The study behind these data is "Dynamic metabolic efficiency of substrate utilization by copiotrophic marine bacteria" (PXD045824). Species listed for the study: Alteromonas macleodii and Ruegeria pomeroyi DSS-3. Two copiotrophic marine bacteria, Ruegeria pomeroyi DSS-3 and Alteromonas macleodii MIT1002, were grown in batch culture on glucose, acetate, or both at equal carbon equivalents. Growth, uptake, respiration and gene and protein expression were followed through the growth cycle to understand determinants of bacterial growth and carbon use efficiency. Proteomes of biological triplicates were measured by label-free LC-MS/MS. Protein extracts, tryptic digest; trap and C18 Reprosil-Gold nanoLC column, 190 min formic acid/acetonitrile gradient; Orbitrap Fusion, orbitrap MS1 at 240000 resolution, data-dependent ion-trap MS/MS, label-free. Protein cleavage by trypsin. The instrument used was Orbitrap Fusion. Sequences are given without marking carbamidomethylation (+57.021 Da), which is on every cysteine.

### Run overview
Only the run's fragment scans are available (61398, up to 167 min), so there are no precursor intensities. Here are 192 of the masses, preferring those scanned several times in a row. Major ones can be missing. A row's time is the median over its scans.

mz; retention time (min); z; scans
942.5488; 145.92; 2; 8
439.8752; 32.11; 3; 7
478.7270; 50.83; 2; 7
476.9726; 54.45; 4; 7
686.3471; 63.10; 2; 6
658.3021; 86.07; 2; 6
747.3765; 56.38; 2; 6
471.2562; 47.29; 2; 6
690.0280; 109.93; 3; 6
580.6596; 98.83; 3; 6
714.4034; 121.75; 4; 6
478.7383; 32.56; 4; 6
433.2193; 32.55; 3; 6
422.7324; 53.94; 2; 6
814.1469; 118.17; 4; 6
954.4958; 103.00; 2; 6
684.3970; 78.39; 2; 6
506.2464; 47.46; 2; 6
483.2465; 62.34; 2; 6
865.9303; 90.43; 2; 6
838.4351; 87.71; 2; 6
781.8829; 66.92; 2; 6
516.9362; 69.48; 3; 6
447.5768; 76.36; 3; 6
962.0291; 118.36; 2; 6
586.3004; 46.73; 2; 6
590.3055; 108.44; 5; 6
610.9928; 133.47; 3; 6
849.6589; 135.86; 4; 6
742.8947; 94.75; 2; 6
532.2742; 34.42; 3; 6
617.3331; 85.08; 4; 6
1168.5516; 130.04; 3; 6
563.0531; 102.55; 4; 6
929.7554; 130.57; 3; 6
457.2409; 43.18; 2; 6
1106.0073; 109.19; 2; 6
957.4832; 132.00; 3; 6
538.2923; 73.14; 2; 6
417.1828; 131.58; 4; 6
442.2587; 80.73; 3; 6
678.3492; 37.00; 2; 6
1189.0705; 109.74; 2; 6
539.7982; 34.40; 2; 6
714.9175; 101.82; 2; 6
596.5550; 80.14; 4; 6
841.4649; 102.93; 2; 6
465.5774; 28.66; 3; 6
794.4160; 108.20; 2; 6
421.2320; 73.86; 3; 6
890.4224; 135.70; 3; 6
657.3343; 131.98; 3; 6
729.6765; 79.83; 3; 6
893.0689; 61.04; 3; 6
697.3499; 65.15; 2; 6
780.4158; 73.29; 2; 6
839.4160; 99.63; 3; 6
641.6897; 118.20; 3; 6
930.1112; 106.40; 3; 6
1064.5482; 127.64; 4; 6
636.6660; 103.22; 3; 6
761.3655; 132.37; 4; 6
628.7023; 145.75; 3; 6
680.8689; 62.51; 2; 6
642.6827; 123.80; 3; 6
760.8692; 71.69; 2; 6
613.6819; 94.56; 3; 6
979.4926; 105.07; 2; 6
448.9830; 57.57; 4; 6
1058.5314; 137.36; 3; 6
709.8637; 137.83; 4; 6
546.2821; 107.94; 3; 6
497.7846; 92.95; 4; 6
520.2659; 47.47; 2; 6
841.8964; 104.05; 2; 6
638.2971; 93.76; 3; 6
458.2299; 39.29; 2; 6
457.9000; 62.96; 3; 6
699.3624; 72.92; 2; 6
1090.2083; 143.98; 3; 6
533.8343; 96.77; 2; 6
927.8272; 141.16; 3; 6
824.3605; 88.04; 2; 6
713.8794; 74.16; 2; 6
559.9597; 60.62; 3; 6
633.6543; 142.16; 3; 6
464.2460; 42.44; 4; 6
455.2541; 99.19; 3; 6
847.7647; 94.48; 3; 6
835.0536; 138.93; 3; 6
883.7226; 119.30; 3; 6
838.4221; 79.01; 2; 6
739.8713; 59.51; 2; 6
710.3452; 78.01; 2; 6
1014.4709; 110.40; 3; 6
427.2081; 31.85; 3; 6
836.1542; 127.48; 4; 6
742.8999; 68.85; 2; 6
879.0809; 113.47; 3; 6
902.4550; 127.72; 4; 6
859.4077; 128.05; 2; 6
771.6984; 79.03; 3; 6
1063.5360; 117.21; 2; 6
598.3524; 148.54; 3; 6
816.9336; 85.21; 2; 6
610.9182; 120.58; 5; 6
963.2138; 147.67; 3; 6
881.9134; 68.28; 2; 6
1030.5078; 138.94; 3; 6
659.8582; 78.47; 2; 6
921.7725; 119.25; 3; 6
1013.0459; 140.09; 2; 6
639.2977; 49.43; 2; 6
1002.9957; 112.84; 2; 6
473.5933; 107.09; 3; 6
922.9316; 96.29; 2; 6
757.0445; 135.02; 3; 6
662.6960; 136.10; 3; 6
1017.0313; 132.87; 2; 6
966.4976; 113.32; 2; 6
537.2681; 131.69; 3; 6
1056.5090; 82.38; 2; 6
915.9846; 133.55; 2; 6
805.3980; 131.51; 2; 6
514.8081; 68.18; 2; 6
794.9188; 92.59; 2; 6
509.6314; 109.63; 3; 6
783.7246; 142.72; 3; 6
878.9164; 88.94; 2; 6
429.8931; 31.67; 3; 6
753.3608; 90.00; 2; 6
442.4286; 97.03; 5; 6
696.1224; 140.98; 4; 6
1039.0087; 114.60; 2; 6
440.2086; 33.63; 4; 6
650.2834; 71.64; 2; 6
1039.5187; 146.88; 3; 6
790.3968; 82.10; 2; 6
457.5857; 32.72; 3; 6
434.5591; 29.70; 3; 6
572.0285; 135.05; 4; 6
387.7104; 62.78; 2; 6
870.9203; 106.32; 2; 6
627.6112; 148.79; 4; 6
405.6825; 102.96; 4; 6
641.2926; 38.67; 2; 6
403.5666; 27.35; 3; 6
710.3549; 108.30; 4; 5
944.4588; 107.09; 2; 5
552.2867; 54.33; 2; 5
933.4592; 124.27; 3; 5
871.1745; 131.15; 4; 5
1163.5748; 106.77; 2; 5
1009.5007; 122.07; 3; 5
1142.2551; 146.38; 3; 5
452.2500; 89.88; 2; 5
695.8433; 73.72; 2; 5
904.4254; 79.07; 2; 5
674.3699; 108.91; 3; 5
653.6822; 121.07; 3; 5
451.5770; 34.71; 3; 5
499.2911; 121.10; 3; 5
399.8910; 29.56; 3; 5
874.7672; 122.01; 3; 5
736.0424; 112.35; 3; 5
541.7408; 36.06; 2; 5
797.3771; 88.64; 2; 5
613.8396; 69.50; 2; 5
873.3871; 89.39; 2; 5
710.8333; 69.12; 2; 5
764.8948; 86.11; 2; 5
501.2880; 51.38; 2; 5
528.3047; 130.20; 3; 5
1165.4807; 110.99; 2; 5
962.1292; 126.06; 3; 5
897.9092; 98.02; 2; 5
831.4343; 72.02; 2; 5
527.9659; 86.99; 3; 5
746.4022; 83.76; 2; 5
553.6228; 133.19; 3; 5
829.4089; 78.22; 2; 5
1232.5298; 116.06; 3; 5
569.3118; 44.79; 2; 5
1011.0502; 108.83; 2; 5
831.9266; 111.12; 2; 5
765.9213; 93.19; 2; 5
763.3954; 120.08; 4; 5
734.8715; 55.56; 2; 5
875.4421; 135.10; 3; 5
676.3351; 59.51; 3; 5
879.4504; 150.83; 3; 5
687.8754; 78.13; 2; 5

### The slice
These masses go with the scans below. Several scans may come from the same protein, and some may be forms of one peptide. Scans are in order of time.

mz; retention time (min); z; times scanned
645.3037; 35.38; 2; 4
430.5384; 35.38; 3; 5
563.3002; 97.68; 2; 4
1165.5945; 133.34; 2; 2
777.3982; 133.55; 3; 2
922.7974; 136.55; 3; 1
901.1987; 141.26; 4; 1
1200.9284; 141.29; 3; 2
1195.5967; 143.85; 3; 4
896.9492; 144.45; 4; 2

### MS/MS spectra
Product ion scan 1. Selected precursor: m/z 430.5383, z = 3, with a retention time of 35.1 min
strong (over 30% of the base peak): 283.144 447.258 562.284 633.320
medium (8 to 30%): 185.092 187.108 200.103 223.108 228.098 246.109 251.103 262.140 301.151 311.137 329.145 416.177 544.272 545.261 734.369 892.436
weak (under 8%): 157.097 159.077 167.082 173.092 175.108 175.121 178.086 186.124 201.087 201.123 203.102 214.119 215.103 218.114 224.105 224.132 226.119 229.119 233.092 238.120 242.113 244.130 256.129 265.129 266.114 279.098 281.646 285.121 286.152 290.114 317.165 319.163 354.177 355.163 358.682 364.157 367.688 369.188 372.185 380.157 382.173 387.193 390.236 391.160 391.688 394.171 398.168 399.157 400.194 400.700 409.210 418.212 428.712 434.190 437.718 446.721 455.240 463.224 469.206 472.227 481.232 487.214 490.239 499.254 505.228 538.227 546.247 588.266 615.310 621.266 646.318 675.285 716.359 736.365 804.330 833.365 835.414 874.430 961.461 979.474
Likeliest peptide: FYSGTTADGKDK (confident)
From: Oligopeptide/dipeptide ABC transporter, periplasmic substrate-binding protein (SPO3774, Q5LLZ1)
What each peak is:
m/z 262.140: y2
m/z 390.236: y3
m/z 447.258: y4
m/z 224.132: y4^2
m/z 562.284: y5
m/z 281.646: y5^2
m/z 633.320: y6
m/z 317.165: y6^2
m/z 734.369: y7
m/z 367.688: y7^2
m/z 835.414: y8
m/z 418.212: y8^2
m/z 892.436: y9
m/z 446.721: y9^2
m/z 979.474: y10
m/z 490.239: y10^2
m/z 311.137: b2
m/z 398.168: b3
m/z 244.130: y2-H2O
m/z 187.108: y3-NH3^2
m/z 544.272: y5-H2O
m/z 545.261: y5-NH3
m/z 615.310: y6-H2O
m/z 716.359: y7-H2O
m/z 358.682: y7-H2O^2
m/z 409.210: y8-H2O^2
m/z 874.430: y9-H2O
m/z 437.718: y9-H2O^2
m/z 961.461: y10-H2O
m/z 481.232: y10-H2O^2
m/z 380.157: b3-H2O
m/z 538.227: b5-H2O
m/z 283.144: a2
m/z 159.077: internal GT
m/z 173.092: internal TA
m/z 175.108: internal TT-CO
m/z 185.092: internal TT-H2O
m/z 186.124: internal GK
m/z 203.102: internal TT
m/z 223.108: internal YS-CO
m/z 228.098: internal SGT-H2O
m/z 233.092: internal YS-H2O
m/z 246.109: internal SGT
m/z 251.103: internal YS
m/z 301.151: internal DGK
m/z 372.185: internal ADGK
m/z 416.177: internal DGKD

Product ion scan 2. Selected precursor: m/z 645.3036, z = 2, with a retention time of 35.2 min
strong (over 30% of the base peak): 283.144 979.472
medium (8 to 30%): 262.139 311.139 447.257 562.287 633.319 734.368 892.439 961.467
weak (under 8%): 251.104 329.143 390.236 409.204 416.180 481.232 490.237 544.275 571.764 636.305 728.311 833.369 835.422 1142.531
Same neutral mass as scan 1, in a different charge state and at about the same time. Recurring here: that scan's y4, y5, y6, y7, y8, y9, y10 and y10^2.
Likeliest peptide: FYSGTTADGKDK (confident)
From: Oligopeptide/dipeptide ABC transporter, periplasmic substrate-binding protein (SPO3774, Q5LLZ1)
What each peak is:
m/z 262.139: y2
m/z 390.236: y3
m/z 447.257: y4
m/z 562.287: y5
m/z 633.319: y6
m/z 734.368: y7
m/z 835.422: y8
m/z 892.439: y9
m/z 979.472: y10
m/z 490.237: y10^2
m/z 1142.531: y11
m/z 571.764: y11^2
m/z 311.139: b2
m/z 544.275: y5-H2O
m/z 409.204: y8-H2O^2
m/z 961.467: y10-H2O
m/z 481.232: y10-H2O^2
m/z 283.144: a2
m/z 636.305: p-H2O^2
m/z 251.104: internal YS
m/z 416.180: internal DGKD

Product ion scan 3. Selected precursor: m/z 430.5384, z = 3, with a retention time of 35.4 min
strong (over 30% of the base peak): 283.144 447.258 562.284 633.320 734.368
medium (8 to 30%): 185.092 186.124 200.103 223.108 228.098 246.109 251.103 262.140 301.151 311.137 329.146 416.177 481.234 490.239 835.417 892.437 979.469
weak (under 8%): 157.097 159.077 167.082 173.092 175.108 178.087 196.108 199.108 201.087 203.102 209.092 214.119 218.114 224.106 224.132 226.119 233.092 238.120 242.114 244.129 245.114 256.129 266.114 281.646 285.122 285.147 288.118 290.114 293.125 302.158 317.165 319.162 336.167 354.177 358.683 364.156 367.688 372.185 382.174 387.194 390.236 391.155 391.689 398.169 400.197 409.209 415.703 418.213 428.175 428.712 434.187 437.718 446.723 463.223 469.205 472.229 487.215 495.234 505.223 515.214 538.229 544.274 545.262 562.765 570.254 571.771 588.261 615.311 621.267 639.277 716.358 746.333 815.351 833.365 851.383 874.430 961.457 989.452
Same precursor as scan 1 and at about the same time. Recurring here: that scan's y7, y7^2, y8, y8^2, y9, y9^2, y10 and y10^2.
Likeliest peptide: FYSGTTADGKDK (confident)
From: Oligopeptide/dipeptide ABC transporter, periplasmic substrate-binding protein (SPO3774, Q5LLZ1)
What each peak is:
m/z 262.140: y2
m/z 390.236: y3
m/z 447.258: y4
m/z 224.132: y4^2
m/z 562.284: y5
m/z 281.646: y5^2
m/z 633.320: y6
m/z 317.165: y6^2
m/z 734.368: y7
m/z 367.688: y7^2
m/z 835.417: y8
m/z 418.213: y8^2
m/z 892.437: y9
m/z 446.723: y9^2
m/z 979.469: y10
m/z 490.239: y10^2
m/z 571.771: y11^2
m/z 311.137: b2
m/z 398.169: b3
m/z 244.129: y2-H2O
m/z 245.114: y2-NH3
m/z 544.274: y5-H2O
m/z 545.262: y5-NH3
m/z 615.311: y6-H2O
m/z 716.358: y7-H2O
m/z 358.683: y7-H2O^2
m/z 409.209: y8-H2O^2
m/z 874.430: y9-H2O
m/z 437.718: y9-H2O^2
m/z 961.457: y10-H2O
m/z 481.234: y10-H2O^2
m/z 562.765: y11-H2O^2
m/z 538.229: b5-H2O
m/z 639.277: b6-H2O
m/z 283.144: a2
m/z 159.077: internal GT
m/z 173.092: internal TA
m/z 175.108: internal TT-CO
m/z 185.092: internal TT-H2O
m/z 186.124: internal GK
m/z 203.102: internal TT
m/z 223.108: internal YS-CO
m/z 228.098: internal SGT-H2O
m/z 233.092: internal YS-H2O
m/z 246.109: internal SGT
m/z 251.103: internal YS
m/z 288.118: internal TAD
m/z 301.151: internal DGK
m/z 372.185: internal ADGK
m/z 416.177: internal DGKD

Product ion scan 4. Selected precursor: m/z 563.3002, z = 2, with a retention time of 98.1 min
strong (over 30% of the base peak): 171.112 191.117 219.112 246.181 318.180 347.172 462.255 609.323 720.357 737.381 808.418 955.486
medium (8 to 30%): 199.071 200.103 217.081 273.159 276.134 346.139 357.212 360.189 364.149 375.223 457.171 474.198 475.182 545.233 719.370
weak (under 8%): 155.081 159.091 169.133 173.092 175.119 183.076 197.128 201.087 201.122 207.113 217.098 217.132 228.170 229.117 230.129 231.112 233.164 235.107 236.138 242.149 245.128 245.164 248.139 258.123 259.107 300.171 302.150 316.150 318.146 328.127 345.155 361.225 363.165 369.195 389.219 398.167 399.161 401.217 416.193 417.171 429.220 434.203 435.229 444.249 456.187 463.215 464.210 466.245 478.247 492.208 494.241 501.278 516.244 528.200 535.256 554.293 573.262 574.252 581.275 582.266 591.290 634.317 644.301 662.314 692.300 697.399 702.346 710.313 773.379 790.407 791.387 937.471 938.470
Likeliest peptide: GIFAQFSEVK (confident)
From: Oligopeptide/dipeptide ABC transporter, periplasmic substrate-binding protein (SPO3774, Q5LLZ1)
What each peak is:
m/z 246.181: y2
m/z 375.223: y3
m/z 462.255: y4
m/z 609.323: y5
m/z 737.381: y6
m/z 369.195: y6^2
m/z 808.418: y7
m/z 955.486: y8
m/z 478.247: y8^2
m/z 171.112: b2
m/z 318.180: b3
m/z 389.219: b4
m/z 228.170: y2-H2O
m/z 357.212: y3-H2O
m/z 444.249: y4-H2O
m/z 719.370: y6-H2O
m/z 720.357: y6-NH3
m/z 360.189: y6-H2O^2
m/z 790.407: y7-H2O
m/z 791.387: y7-NH3
m/z 937.471: y8-H2O
m/z 300.171: b3-H2O
m/z 361.225: a4
m/z 554.293: p-H2O^2
m/z 191.117: internal FA-CO
m/z 199.071: internal SE-H2O
m/z 200.103: internal AQ
m/z 201.122: internal EV-CO
m/z 207.113: internal FS-CO
m/z 217.081: internal SE
m/z 217.098: internal FS-H2O
m/z 219.112: internal FA
m/z 229.117: internal EV
m/z 235.107: internal FS
m/z 248.139: internal QF-CO
m/z 276.134: internal QF
m/z 316.150: internal SEV
m/z 345.155: internal QFS-H2O
m/z 346.139: internal FSE-H2O
m/z 347.172: internal FAQ
m/z 363.165: internal QFS
m/z 364.149: internal FSE
m/z 434.203: internal AQFS
m/z 463.215: internal FSEV
m/z 492.208: internal QFSE
m/z 494.241: internal FAQF
m/z 938.470: y8-H2O isotope

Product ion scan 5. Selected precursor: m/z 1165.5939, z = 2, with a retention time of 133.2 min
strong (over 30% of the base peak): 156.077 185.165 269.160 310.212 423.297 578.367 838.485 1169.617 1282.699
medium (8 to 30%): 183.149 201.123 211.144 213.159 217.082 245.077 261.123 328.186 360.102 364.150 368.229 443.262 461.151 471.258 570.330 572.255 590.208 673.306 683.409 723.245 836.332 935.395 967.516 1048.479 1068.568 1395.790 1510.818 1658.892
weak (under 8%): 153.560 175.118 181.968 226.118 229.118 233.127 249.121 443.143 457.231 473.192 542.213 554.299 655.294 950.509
Likeliest peptide: VIDEDTFDLITTEPYPLVLH (confident)
From: Oligopeptide/dipeptide ABC transporter, periplasmic substrate-binding protein (SPO3774, Q5LLZ1)
What each peak is:
m/z 156.077: y1
m/z 269.160: y2
m/z 368.229: y3
m/z 578.367: y5
m/z 838.485: y7
m/z 967.516: y8
m/z 1068.568: y9
m/z 1169.617: y10
m/z 1282.699: y11
m/z 1395.790: y12
m/z 1510.818: y13
m/z 213.159: b2
m/z 328.186: b3
m/z 457.231: b4
m/z 572.255: b5
m/z 673.306: b6
m/z 935.395: b8
m/z 1048.479: b9
m/z 655.294: b6-H2O
m/z 185.165: a2
m/z 183.149: internal PL-CO
m/z 201.123: internal ID-CO
m/z 211.144: internal PL
m/z 217.082: internal DT
m/z 229.118: internal ID
m/z 233.127: internal PY-CO
m/z 245.077: internal DE
m/z 249.121: internal TF
m/z 261.123: internal PY
m/z 310.212: internal PLV
m/z 360.102: internal DED
m/z 364.150: internal DTF
m/z 423.297: internal PLVL
m/z 461.151: internal DEDT
m/z 471.258: internal PYPL
m/z 570.330: internal PYPLV
m/z 683.409: internal PYPLVL

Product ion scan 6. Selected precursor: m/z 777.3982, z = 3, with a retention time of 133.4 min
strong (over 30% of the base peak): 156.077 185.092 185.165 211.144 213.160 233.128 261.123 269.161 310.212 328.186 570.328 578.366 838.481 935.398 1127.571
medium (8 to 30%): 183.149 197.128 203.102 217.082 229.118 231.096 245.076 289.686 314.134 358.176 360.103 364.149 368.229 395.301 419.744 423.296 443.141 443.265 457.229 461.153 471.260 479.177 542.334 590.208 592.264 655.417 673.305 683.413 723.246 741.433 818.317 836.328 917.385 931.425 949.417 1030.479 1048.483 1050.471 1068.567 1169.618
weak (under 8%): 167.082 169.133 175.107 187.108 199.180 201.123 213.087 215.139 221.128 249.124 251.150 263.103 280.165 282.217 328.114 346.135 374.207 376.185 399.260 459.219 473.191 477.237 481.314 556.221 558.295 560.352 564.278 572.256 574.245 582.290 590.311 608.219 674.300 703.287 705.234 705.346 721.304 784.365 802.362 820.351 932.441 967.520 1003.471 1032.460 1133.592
Same neutral mass as scan 5, at another charge and at about the same time. The peaks in common include scan 5's y1, y2, y3, y5, y7, y8, y9 and y10.
Likeliest peptide: VIDEDTFDLITTEPYPLVLH (confident)
From: Oligopeptide/dipeptide ABC transporter, periplasmic substrate-binding protein (SPO3774, Q5LLZ1)
What each peak is:
m/z 156.077: y1
m/z 269.161: y2
m/z 368.229: y3
m/z 481.314: y4
m/z 578.366: y5
m/z 289.686: y5^2
m/z 741.433: y6
m/z 838.481: y7
m/z 419.744: y7^2
m/z 967.520: y8
m/z 1068.567: y9
m/z 1169.618: y10
m/z 213.160: b2
m/z 328.186: b3
m/z 457.229: b4
m/z 572.256: b5
m/z 673.305: b6
m/z 935.398: b8
m/z 1048.483: b9
m/z 251.150: y2-H2O
m/z 802.362: b7-H2O
m/z 917.385: b8-H2O
m/z 1030.479: b9-H2O
m/z 185.165: a2
m/z 175.107: internal TT-CO
m/z 183.149: internal PL-CO
m/z 185.092: internal TT-H2O
m/z 197.128: internal IT-H2O
m/z 201.123: internal ID-CO
m/z 203.102: internal TT
m/z 211.144: internal PL
m/z 213.087: internal TE-H2O
m/z 215.139: internal IT
m/z 217.082: internal DT
m/z 221.128: internal TF-CO
m/z 229.118: internal ID
m/z 231.096: internal TE
m/z 233.128: internal PY-CO
m/z 245.076: internal DE
m/z 249.124: internal TF
m/z 261.123: internal PY
m/z 263.103: internal FD
m/z 310.212: internal PLV
m/z 358.176: internal PYP
m/z 360.103: internal DED
m/z 364.149: internal DTF
m/z 374.207: internal YPL
m/z 376.185: internal FDL
m/z 423.296: internal PLVL
m/z 461.153: internal DEDT
m/z 471.260: internal PYPL
m/z 473.191: internal IDED
m/z 477.237: internal TFDL
m/z 479.177: internal DTFD
m/z 570.328: internal PYPLV
m/z 683.413: internal PYPLVL

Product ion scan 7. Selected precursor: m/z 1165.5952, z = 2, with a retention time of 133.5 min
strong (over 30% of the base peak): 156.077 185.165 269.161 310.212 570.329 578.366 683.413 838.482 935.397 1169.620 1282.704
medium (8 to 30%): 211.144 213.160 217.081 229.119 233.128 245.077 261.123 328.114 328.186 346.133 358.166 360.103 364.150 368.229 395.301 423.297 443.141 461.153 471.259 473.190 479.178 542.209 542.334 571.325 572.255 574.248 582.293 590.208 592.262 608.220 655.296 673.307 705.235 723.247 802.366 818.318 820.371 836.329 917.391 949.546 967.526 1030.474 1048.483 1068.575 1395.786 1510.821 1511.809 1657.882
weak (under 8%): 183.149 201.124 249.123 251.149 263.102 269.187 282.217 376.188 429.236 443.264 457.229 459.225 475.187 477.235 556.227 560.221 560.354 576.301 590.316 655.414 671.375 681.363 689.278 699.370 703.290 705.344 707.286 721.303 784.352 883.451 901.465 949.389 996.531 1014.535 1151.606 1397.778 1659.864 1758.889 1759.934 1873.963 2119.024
The same precursor as scan 5 and at about the same time. Shared peaks include that scan's y5, y7, y8, y9, y10, y11, y12 and y13.
Likeliest peptide: VIDEDTFDLITTEPYPLVLH (confident)
From: Oligopeptide/dipeptide ABC transporter, periplasmic substrate-binding protein (SPO3774, Q5LLZ1)
What each peak is:
m/z 156.077: y1
m/z 269.161: y2
m/z 368.229: y3
m/z 578.366: y5
m/z 838.482: y7
m/z 967.526: y8
m/z 1068.575: y9
m/z 1169.620: y10
m/z 1282.704: y11
m/z 1395.786: y12
m/z 1510.821: y13
m/z 1657.882: y14
m/z 1873.963: y16
m/z 213.160: b2
m/z 328.186: b3
m/z 457.229: b4
m/z 572.255: b5
m/z 673.307: b6
m/z 820.371: b7
m/z 935.397: b8
m/z 1048.483: b9
m/z 251.149: y2-H2O
m/z 1151.606: y10-H2O
m/z 655.296: b6-H2O
m/z 802.366: b7-H2O
m/z 917.391: b8-H2O
m/z 1030.474: b9-H2O
m/z 185.165: a2
m/z 429.236: a4
m/z 183.149: internal PL-CO
m/z 201.124: internal ID-CO
m/z 211.144: internal PL
m/z 217.081: internal DT
m/z 229.119: internal ID
m/z 233.128: internal PY-CO
m/z 245.077: internal DE
m/z 249.123: internal TF
m/z 261.123: internal PY
m/z 263.102: internal FD
m/z 310.212: internal PLV
m/z 360.103: internal DED
m/z 364.150: internal DTF
m/z 376.188: internal FDL
m/z 423.297: internal PLVL
m/z 461.153: internal DEDT
m/z 471.259: internal PYPL
m/z 473.190: internal IDED
m/z 477.235: internal TFDL
m/z 479.178: internal DTFD
m/z 570.329: internal PYPLV
m/z 683.413: internal PYPLVL

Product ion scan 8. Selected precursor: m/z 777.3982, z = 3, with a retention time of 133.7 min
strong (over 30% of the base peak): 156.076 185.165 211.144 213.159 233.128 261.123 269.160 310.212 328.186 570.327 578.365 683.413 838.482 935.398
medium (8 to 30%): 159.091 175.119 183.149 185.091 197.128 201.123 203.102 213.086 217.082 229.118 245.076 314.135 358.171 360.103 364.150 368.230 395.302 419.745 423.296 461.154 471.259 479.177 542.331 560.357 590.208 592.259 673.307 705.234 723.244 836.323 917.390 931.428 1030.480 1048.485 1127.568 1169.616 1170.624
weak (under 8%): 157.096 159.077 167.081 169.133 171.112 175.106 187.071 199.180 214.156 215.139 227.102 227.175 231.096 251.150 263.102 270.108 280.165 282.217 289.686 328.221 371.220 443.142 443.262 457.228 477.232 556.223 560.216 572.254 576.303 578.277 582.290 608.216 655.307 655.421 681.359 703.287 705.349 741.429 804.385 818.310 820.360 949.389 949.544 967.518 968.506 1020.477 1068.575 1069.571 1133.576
The same precursor as scan 6 and at about the same time. Shared peaks include scan 6's y5, y5^2, y6, y7, y7^2, y8, y9 and y10.
Likeliest peptide: VIDEDTFDLITTEPYPLVLH (confident)
From: Oligopeptide/dipeptide ABC transporter, periplasmic substrate-binding protein (SPO3774, Q5LLZ1)
What each peak is:
m/z 156.076: y1
m/z 269.160: y2
m/z 368.230: y3
m/z 578.365: y5
m/z 289.686: y5^2
m/z 741.429: y6
m/z 371.220: y6^2
m/z 838.482: y7
m/z 419.745: y7^2
m/z 967.518: y8
m/z 1068.575: y9
m/z 1169.616: y10
m/z 213.159: b2
m/z 328.186: b3
m/z 457.228: b4
m/z 572.254: b5
m/z 673.307: b6
m/z 935.398: b8
m/z 1048.485: b9
m/z 251.150: y2-H2O
m/z 576.303: y10-H2O^2
m/z 917.390: b8-H2O
m/z 1030.480: b9-H2O
m/z 185.165: a2
m/z 175.106: internal TT-CO
m/z 183.149: internal PL-CO
m/z 185.091: internal TT-H2O
m/z 197.128: internal IT-H2O
m/z 199.180: internal LI-CO
m/z 201.123: internal ID-CO
m/z 203.102: internal TT
m/z 211.144: internal PL
m/z 213.086: internal TE-H2O
m/z 215.139: internal IT
m/z 217.082: internal DT
m/z 227.102: internal EP
m/z 227.175: internal LI
m/z 229.118: internal ID
m/z 231.096: internal TE
m/z 233.128: internal PY-CO
m/z 245.076: internal DE
m/z 261.123: internal PY
m/z 263.102: internal FD
m/z 310.212: internal PLV
m/z 328.221: internal LIT
m/z 360.103: internal DED
m/z 364.150: internal DTF
m/z 423.296: internal PLVL
m/z 461.154: internal DEDT
m/z 471.259: internal PYPL
m/z 477.232: internal TFDL
m/z 479.177: internal DTFD
m/z 570.327: internal PYPLV
m/z 683.413: internal PYPLVL
m/z 1069.571: y9 isotope
m/z 1170.624: y10 isotope

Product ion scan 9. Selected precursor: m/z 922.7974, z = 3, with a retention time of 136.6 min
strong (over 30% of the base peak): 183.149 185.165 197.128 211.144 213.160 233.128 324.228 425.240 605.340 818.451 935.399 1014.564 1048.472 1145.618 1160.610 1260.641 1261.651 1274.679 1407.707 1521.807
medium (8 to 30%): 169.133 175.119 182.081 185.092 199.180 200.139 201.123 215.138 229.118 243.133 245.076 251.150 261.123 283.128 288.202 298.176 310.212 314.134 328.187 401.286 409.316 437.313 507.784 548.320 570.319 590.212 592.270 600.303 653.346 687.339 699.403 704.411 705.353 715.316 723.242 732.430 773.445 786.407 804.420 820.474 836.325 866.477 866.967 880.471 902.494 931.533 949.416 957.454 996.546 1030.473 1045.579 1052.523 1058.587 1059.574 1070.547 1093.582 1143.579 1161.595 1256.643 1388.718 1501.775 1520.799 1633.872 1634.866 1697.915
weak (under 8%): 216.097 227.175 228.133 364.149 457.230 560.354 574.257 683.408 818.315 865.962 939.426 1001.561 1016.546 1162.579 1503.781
Relative to scan 7, the neutral mass is about 436.19 Da heavier. The peaks in common include that scan's b2, b3, b4, b8 and b9. Shifted by that mass: scan 7's y1 to 592.270 (y5 here), y2 to 705.353 (y6 here), y3 to 804.420 (y7 here), y5 to 1014.564 (y9 here), y7 to 1274.679 (y11 here).
Likeliest peptide: VIDEDTFDLITTEPYPLVLHTATY (confident)
From: Oligopeptide/dipeptide ABC transporter, periplasmic substrate-binding protein (SPO3774, Q5LLZ1)
What each peak is:
m/z 182.081: y1
m/z 283.128: y2
m/z 592.270: y5
m/z 705.353: y6
m/z 804.420: y7
m/z 1014.564: y9
m/z 507.784: y9^2
m/z 1274.679: y11
m/z 213.160: b2
m/z 328.187: b3
m/z 457.230: b4
m/z 935.399: b8
m/z 1048.472: b9
m/z 574.257: y5-H2O
m/z 687.339: y6-H2O
m/z 786.407: y7-H2O
m/z 996.546: y9-H2O
m/z 1030.473: b9-H2O
m/z 185.165: a2
m/z 310.212: internal PLV
m/z 364.149: internal DTF
m/z 560.354: internal PLVLH
m/z 683.408: internal PYPLVL

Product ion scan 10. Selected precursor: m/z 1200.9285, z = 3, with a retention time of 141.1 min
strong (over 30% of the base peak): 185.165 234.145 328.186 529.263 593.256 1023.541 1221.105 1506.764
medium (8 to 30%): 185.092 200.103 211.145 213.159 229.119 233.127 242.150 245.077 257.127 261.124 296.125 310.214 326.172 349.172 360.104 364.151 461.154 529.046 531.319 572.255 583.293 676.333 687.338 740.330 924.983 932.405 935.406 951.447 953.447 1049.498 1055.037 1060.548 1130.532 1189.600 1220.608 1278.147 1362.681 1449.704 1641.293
Against scan 9, the neutral mass is about 834.39 Da heavier. Recurring here: scan 9's b2, b3 and b8. Shifted by that mass, divided by the ion's charge: scan 9's y9^2 to 924.983 (y16^2 here).
Likeliest peptide: VIDEDTFDLITTEPYPLVLHTATYIFPM[+15.9949]DSK (probable)
From: Oligopeptide/dipeptide ABC transporter, periplasmic substrate-binding protein (SPO3774, Q5LLZ1)
What each peak is:
m/z 234.145: y2
m/z 349.172: y3
m/z 593.256: y5
m/z 740.330: y6
m/z 924.983: y16^2
m/z 1055.037: y18^2
m/z 1220.608: y21^2
m/z 213.159: b2
m/z 328.186: b3
m/z 572.255: b5
m/z 935.406: b8
m/z 529.263: y5-CH4SO
m/z 676.333: y6-CH4SO
m/z 1506.764: y26-NH3^2
m/z 185.165: a2
m/z 211.145: internal PL
m/z 229.119: internal ID
m/z 233.127: internal PY-CO
m/z 245.077: internal DE
m/z 261.124: internal PY
m/z 310.214: internal PLV
m/z 360.104: internal DED
m/z 364.151: internal DTF
m/z 461.154: internal DEDT
m/z 1221.105: y21^2 isotope

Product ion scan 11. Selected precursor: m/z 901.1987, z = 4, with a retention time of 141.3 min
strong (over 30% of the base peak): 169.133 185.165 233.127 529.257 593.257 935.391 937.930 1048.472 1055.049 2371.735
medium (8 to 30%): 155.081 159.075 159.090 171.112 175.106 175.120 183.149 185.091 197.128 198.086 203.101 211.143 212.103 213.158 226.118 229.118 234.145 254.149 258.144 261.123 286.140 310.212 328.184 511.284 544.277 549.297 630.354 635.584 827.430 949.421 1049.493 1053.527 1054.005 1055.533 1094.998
Likeliest peptide: VIDEDTFDLITTEPYPLVLHTATYIFPM[+15.9949]DSK selected as M+1 (possible)
From: Oligopeptide/dipeptide ABC transporter, periplasmic substrate-binding protein (SPO3774, Q5LLZ1), if the peptide is right
What each peak is:
m/z 234.145: y2
m/z 593.257: y5
m/z 1055.049: y18^2
m/z 213.158: b2
m/z 328.184: b3
m/z 935.391: b8
m/z 1048.472: b9
m/z 529.257: y5-CH4SO
m/z 185.165: a2
m/z 310.212: internal PLV

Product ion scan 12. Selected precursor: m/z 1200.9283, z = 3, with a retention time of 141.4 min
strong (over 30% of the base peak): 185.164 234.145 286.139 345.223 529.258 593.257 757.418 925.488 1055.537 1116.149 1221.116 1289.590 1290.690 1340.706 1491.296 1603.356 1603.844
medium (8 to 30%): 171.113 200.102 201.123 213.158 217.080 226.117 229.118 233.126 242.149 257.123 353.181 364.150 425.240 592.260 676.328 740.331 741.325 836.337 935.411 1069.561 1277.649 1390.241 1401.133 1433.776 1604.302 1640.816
Same precursor as scan 10 and at about the same time. Recurring here: scan 10's b2, b8, y2, y5 and y6.
Likeliest peptide: VIDEDTFDLITTEPYPLVLHTATYIFPM[+15.9949]DSK (possible)
From: Oligopeptide/dipeptide ABC transporter, periplasmic substrate-binding protein (SPO3774, Q5LLZ1), if the peptide is right
What each peak is:
m/z 234.145: y2
m/z 593.257: y5
m/z 740.331: y6
m/z 1289.590: y11
m/z 213.158: b2
m/z 935.411: b8
m/z 529.258: y5-CH4SO
m/z 676.328: y6-CH4SO
m/z 185.164: a2
m/z 364.150: internal DTF

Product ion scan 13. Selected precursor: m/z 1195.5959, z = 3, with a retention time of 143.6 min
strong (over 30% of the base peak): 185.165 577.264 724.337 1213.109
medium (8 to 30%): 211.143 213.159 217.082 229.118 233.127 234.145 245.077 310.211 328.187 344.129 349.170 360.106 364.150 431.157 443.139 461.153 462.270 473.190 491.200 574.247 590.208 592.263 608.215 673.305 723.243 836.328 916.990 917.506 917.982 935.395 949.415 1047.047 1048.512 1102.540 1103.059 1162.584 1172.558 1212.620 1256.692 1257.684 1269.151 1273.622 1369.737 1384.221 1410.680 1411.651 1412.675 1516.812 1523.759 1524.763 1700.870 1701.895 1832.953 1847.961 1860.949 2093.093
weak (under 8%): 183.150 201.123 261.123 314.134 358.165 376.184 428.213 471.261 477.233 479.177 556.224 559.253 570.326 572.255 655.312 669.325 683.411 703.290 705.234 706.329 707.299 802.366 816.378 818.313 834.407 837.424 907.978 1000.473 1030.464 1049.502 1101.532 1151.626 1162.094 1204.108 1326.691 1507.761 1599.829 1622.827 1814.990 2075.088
Compared with scan 10, this peptide measures about 16.00 Da lighter. Recurring here: scan 10's b2, b3, b5, b8, y2 and y3. Shifted by that mass, divided by the ion's charge: scan 10's y5 to 577.264, y6 to 724.337, y16^2 to 916.990, y18^2 to 1047.047, y21^2 to 1212.620.
Likeliest peptide: VIDEDTFDLITTEPYPLVLHTATYIFPMDSK (confident)
From: Oligopeptide/dipeptide ABC transporter, periplasmic substrate-binding protein (SPO3774, Q5LLZ1)
What each peak is:
m/z 234.145: y2
m/z 349.170: y3
m/z 577.264: y5
m/z 724.337: y6
m/z 837.424: y7
m/z 1000.473: y8
m/z 1101.532: y9
m/z 1172.558: y10
m/z 1273.622: y11
m/z 1410.680: y12
m/z 1523.759: y13
m/z 1622.827: y14
m/z 1832.953: y16
m/z 916.990: y16^2
m/z 2093.093: y18
m/z 1047.047: y18^2
m/z 1162.094: y20^2
m/z 1212.620: y21^2
m/z 1269.151: y22^2
m/z 213.159: b2
m/z 328.187: b3
m/z 572.255: b5
m/z 673.305: b6
m/z 935.395: b8
m/z 559.253: y5-H2O
m/z 706.329: y6-H2O
m/z 707.299: y6-NH3
m/z 907.978: y16-H2O^2
m/z 2075.088: y18-H2O
m/z 1102.540: y19-H2O^2
m/z 1103.059: y19-NH3^2
m/z 1204.108: y21-NH3^2
m/z 802.366: b7-H2O
m/z 1030.464: b9-H2O
m/z 185.165: a2
m/z 183.150: internal PL-CO
m/z 201.123: internal ID-CO
m/z 211.143: internal PL
m/z 217.082: internal DT
m/z 229.118: internal ID
m/z 233.127: internal PY-CO
m/z 245.077: internal DE
m/z 261.123: internal PY
m/z 310.211: internal PLV
m/z 344.129: internal PMD
m/z 360.106: internal DED
m/z 364.150: internal DTF
m/z 376.184: internal FDL
m/z 431.157: internal PMDS
m/z 461.153: internal DEDT
m/z 471.261: internal PYPL
m/z 473.190: internal IDED
m/z 477.233: internal TFDL
m/z 479.177: internal DTFD
m/z 491.200: internal FPMD
m/z 570.326: internal PYPLV
m/z 683.411: internal PYPLVL
m/z 1524.763: y13 isotope

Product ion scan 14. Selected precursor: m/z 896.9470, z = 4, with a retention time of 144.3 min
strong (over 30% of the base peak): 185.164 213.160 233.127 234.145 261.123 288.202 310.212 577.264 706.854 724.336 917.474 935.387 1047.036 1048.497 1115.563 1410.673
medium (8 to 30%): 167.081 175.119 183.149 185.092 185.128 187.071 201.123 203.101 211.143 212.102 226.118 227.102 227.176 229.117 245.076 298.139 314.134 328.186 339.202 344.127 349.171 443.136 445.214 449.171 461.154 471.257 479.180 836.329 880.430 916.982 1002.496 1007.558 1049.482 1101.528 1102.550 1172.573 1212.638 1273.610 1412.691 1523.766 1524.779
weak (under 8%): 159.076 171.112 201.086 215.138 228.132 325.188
Same neutral mass as scan 13, at another charge. Shared peaks include scan 13's y6, y9, y10, y11, y12, y13, y16^2 and y18^2.
Likeliest peptide: VIDEDTFDLITTEPYPLVLHTATYIFPMDSK (confident)
From: Oligopeptide/dipeptide ABC transporter, periplasmic substrate-binding protein (SPO3774, Q5LLZ1)
What each peak is:
m/z 234.145: y2
m/z 349.171: y3
m/z 577.264: y5
m/z 724.336: y6
m/z 1101.528: y9
m/z 1172.573: y10
m/z 1273.610: y11
m/z 1410.673: y12
m/z 1523.766: y13
m/z 916.982: y16^2
m/z 1047.036: y18^2
m/z 213.160: b2
m/z 328.186: b3
m/z 1102.550: y19-H2O^2
m/z 185.164: a2
m/z 183.149: internal PL-CO
m/z 185.092: internal TT-H2O
m/z 201.123: internal ID-CO
m/z 203.101: internal TT
m/z 211.143: internal PL
m/z 215.138: internal IT
m/z 227.102: internal EP
m/z 227.176: internal LI
m/z 229.117: internal ID
m/z 233.127: internal PY-CO
m/z 245.076: internal DE
m/z 261.123: internal PY
m/z 310.212: internal PLV
m/z 344.127: internal PMD
m/z 461.154: internal DEDT
m/z 471.257: internal PYPL
m/z 479.180: internal DTFD
m/z 1524.779: y13 isotope

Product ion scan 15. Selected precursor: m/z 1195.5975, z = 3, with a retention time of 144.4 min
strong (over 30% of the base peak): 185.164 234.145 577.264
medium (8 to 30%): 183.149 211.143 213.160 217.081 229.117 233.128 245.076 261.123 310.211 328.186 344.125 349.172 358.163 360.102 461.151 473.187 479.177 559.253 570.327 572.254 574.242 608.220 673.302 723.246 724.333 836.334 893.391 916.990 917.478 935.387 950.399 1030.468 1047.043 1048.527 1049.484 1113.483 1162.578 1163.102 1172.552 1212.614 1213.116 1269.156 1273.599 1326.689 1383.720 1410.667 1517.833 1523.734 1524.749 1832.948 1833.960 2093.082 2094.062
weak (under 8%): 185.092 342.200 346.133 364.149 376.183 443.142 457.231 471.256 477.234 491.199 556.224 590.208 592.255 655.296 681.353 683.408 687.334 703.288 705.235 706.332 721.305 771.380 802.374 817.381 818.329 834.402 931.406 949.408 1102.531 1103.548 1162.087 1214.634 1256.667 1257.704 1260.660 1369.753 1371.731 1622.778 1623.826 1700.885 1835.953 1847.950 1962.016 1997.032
The same precursor as scan 13. The peaks in common include that scan's y13, y16, y16^2, y18, y18^2, y20^2, y21^2 and y22^2.
Likeliest peptide: VIDEDTFDLITTEPYPLVLHTATYIFPMDSK (confident)
From: Oligopeptide/dipeptide ABC transporter, periplasmic substrate-binding protein (SPO3774, Q5LLZ1)
What each peak is:
m/z 234.145: y2
m/z 349.172: y3
m/z 577.264: y5
m/z 724.333: y6
m/z 1172.552: y10
m/z 1273.599: y11
m/z 1410.667: y12
m/z 1523.734: y13
m/z 1832.948: y16
m/z 916.990: y16^2
m/z 2093.082: y18
m/z 1047.043: y18^2
m/z 1162.087: y20^2
m/z 1212.614: y21^2
m/z 1269.156: y22^2
m/z 1162.578: y30^3
m/z 213.160: b2
m/z 328.186: b3
m/z 457.231: b4
m/z 572.254: b5
m/z 673.302: b6
m/z 935.387: b8
m/z 559.253: y5-H2O
m/z 706.332: y6-H2O
m/z 655.296: b6-H2O
m/z 802.374: b7-H2O
m/z 1030.468: b9-H2O
m/z 185.164: a2
m/z 183.149: internal PL-CO
m/z 211.143: internal PL
m/z 217.081: internal DT
m/z 229.117: internal ID
m/z 233.128: internal PY-CO
m/z 245.076: internal DE
m/z 261.123: internal PY
m/z 310.211: internal PLV
m/z 342.200: internal DLI
m/z 344.125: internal PMD
m/z 358.163: internal IDE
m/z 360.102: internal DED
m/z 364.149: internal DTF
m/z 461.151: internal DEDT
m/z 471.256: internal PYPL
m/z 473.187: internal IDED
m/z 477.234: internal TFDL
m/z 479.177: internal DTFD
m/z 491.199: internal FPMD
m/z 570.327: internal PYPLV
m/z 683.408: internal PYPLVL
m/z 1213.116: y21^2 isotope
m/z 1524.749: y13 isotope
m/z 1833.960: y16 isotope

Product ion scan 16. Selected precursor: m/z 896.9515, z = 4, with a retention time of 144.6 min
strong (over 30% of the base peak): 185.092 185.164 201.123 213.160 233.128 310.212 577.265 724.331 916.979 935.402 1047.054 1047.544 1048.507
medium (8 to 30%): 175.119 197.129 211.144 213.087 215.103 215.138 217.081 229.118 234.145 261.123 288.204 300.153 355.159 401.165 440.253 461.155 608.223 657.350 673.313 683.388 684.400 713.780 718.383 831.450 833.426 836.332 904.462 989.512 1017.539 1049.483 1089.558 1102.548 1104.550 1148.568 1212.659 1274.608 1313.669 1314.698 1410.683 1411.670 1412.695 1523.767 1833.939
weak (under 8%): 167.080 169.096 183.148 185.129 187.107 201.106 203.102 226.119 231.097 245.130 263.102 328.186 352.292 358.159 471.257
Same neutral mass as scan 15, in a different charge state and at about the same time. The peaks in common include that scan's b8, y2, y5, y6, y12, y13, y16^2 and y18^2.
Likeliest peptide: VIDEDTFDLITTEPYPLVLHTATYIFPMDSK (probable)
From: Oligopeptide/dipeptide ABC transporter, periplasmic substrate-binding protein (SPO3774, Q5LLZ1)
What each peak is:
m/z 234.145: y2
m/z 577.265: y5
m/z 724.331: y6
m/z 1410.683: y12
m/z 1523.767: y13
m/z 916.979: y16^2
m/z 1047.054: y18^2
m/z 213.160: b2
m/z 328.186: b3
m/z 673.313: b6
m/z 935.402: b8
m/z 989.512: y17-H2O^2
m/z 1102.548: y19-H2O^2
m/z 185.164: a2
m/z 310.212: internal PLV
m/z 358.159: internal IDE
m/z 461.155: internal DEDT

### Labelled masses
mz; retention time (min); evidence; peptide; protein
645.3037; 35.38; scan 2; FYSGTTADGKDK; Oligopeptide/dipeptide ABC transporter, periplasmic substrate-binding protein (Q5LLZ1)
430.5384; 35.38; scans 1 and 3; FYSGTTADGKDK; Oligopeptide/dipeptide ABC transporter, periplasmic substrate-binding protein (Q5LLZ1)
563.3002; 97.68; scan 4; GIFAQFSEVK; Oligopeptide/dipeptide ABC transporter, periplasmic substrate-binding protein (Q5LLZ1)
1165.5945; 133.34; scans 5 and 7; VIDEDTFDLITTEPYPLVLH; Oligopeptide/dipeptide ABC transporter, periplasmic substrate-binding protein (Q5LLZ1)
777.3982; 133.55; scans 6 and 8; VIDEDTFDLITTEPYPLVLH; Oligopeptide/dipeptide ABC transporter, periplasmic substrate-binding protein (Q5LLZ1)
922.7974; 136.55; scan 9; VIDEDTFDLITTEPYPLVLHTATY; Oligopeptide/dipeptide ABC transporter, periplasmic substrate-binding protein (Q5LLZ1)
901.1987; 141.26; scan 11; VIDEDTFDLITTEPYPLVLHTATYIFPM[+15.9949]DSK selected as M+1 (uncertain); Oligopeptide/dipeptide ABC transporter, periplasmic substrate-binding protein (Q5LLZ1), if the peptide is right
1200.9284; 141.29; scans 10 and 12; VIDEDTFDLITTEPYPLVLHTATYIFPM[+15.9949]DSK; Oligopeptide/dipeptide ABC transporter, periplasmic substrate-binding protein (Q5LLZ1)
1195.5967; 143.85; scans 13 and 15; VIDEDTFDLITTEPYPLVLHTATYIFPMDSK; Oligopeptide/dipeptide ABC transporter, periplasmic substrate-binding protein (Q5LLZ1)
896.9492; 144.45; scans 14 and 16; VIDEDTFDLITTEPYPLVLHTATYIFPMDSK; Oligopeptide/dipeptide ABC transporter, periplasmic substrate-binding protein (Q5LLZ1)

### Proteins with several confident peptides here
- Scans 1, 2, 3, 4, 5, 6, 7, 8, 9, 10, 13, 14, 15 and 16: 5 peptides of Oligopeptide/dipeptide ABC transporter, periplasmic substrate-binding protein (SPO3774, Q5LLZ1). These scans cover residues 121-173 of its 519 residues. Scans 11 and 12 may belong here too.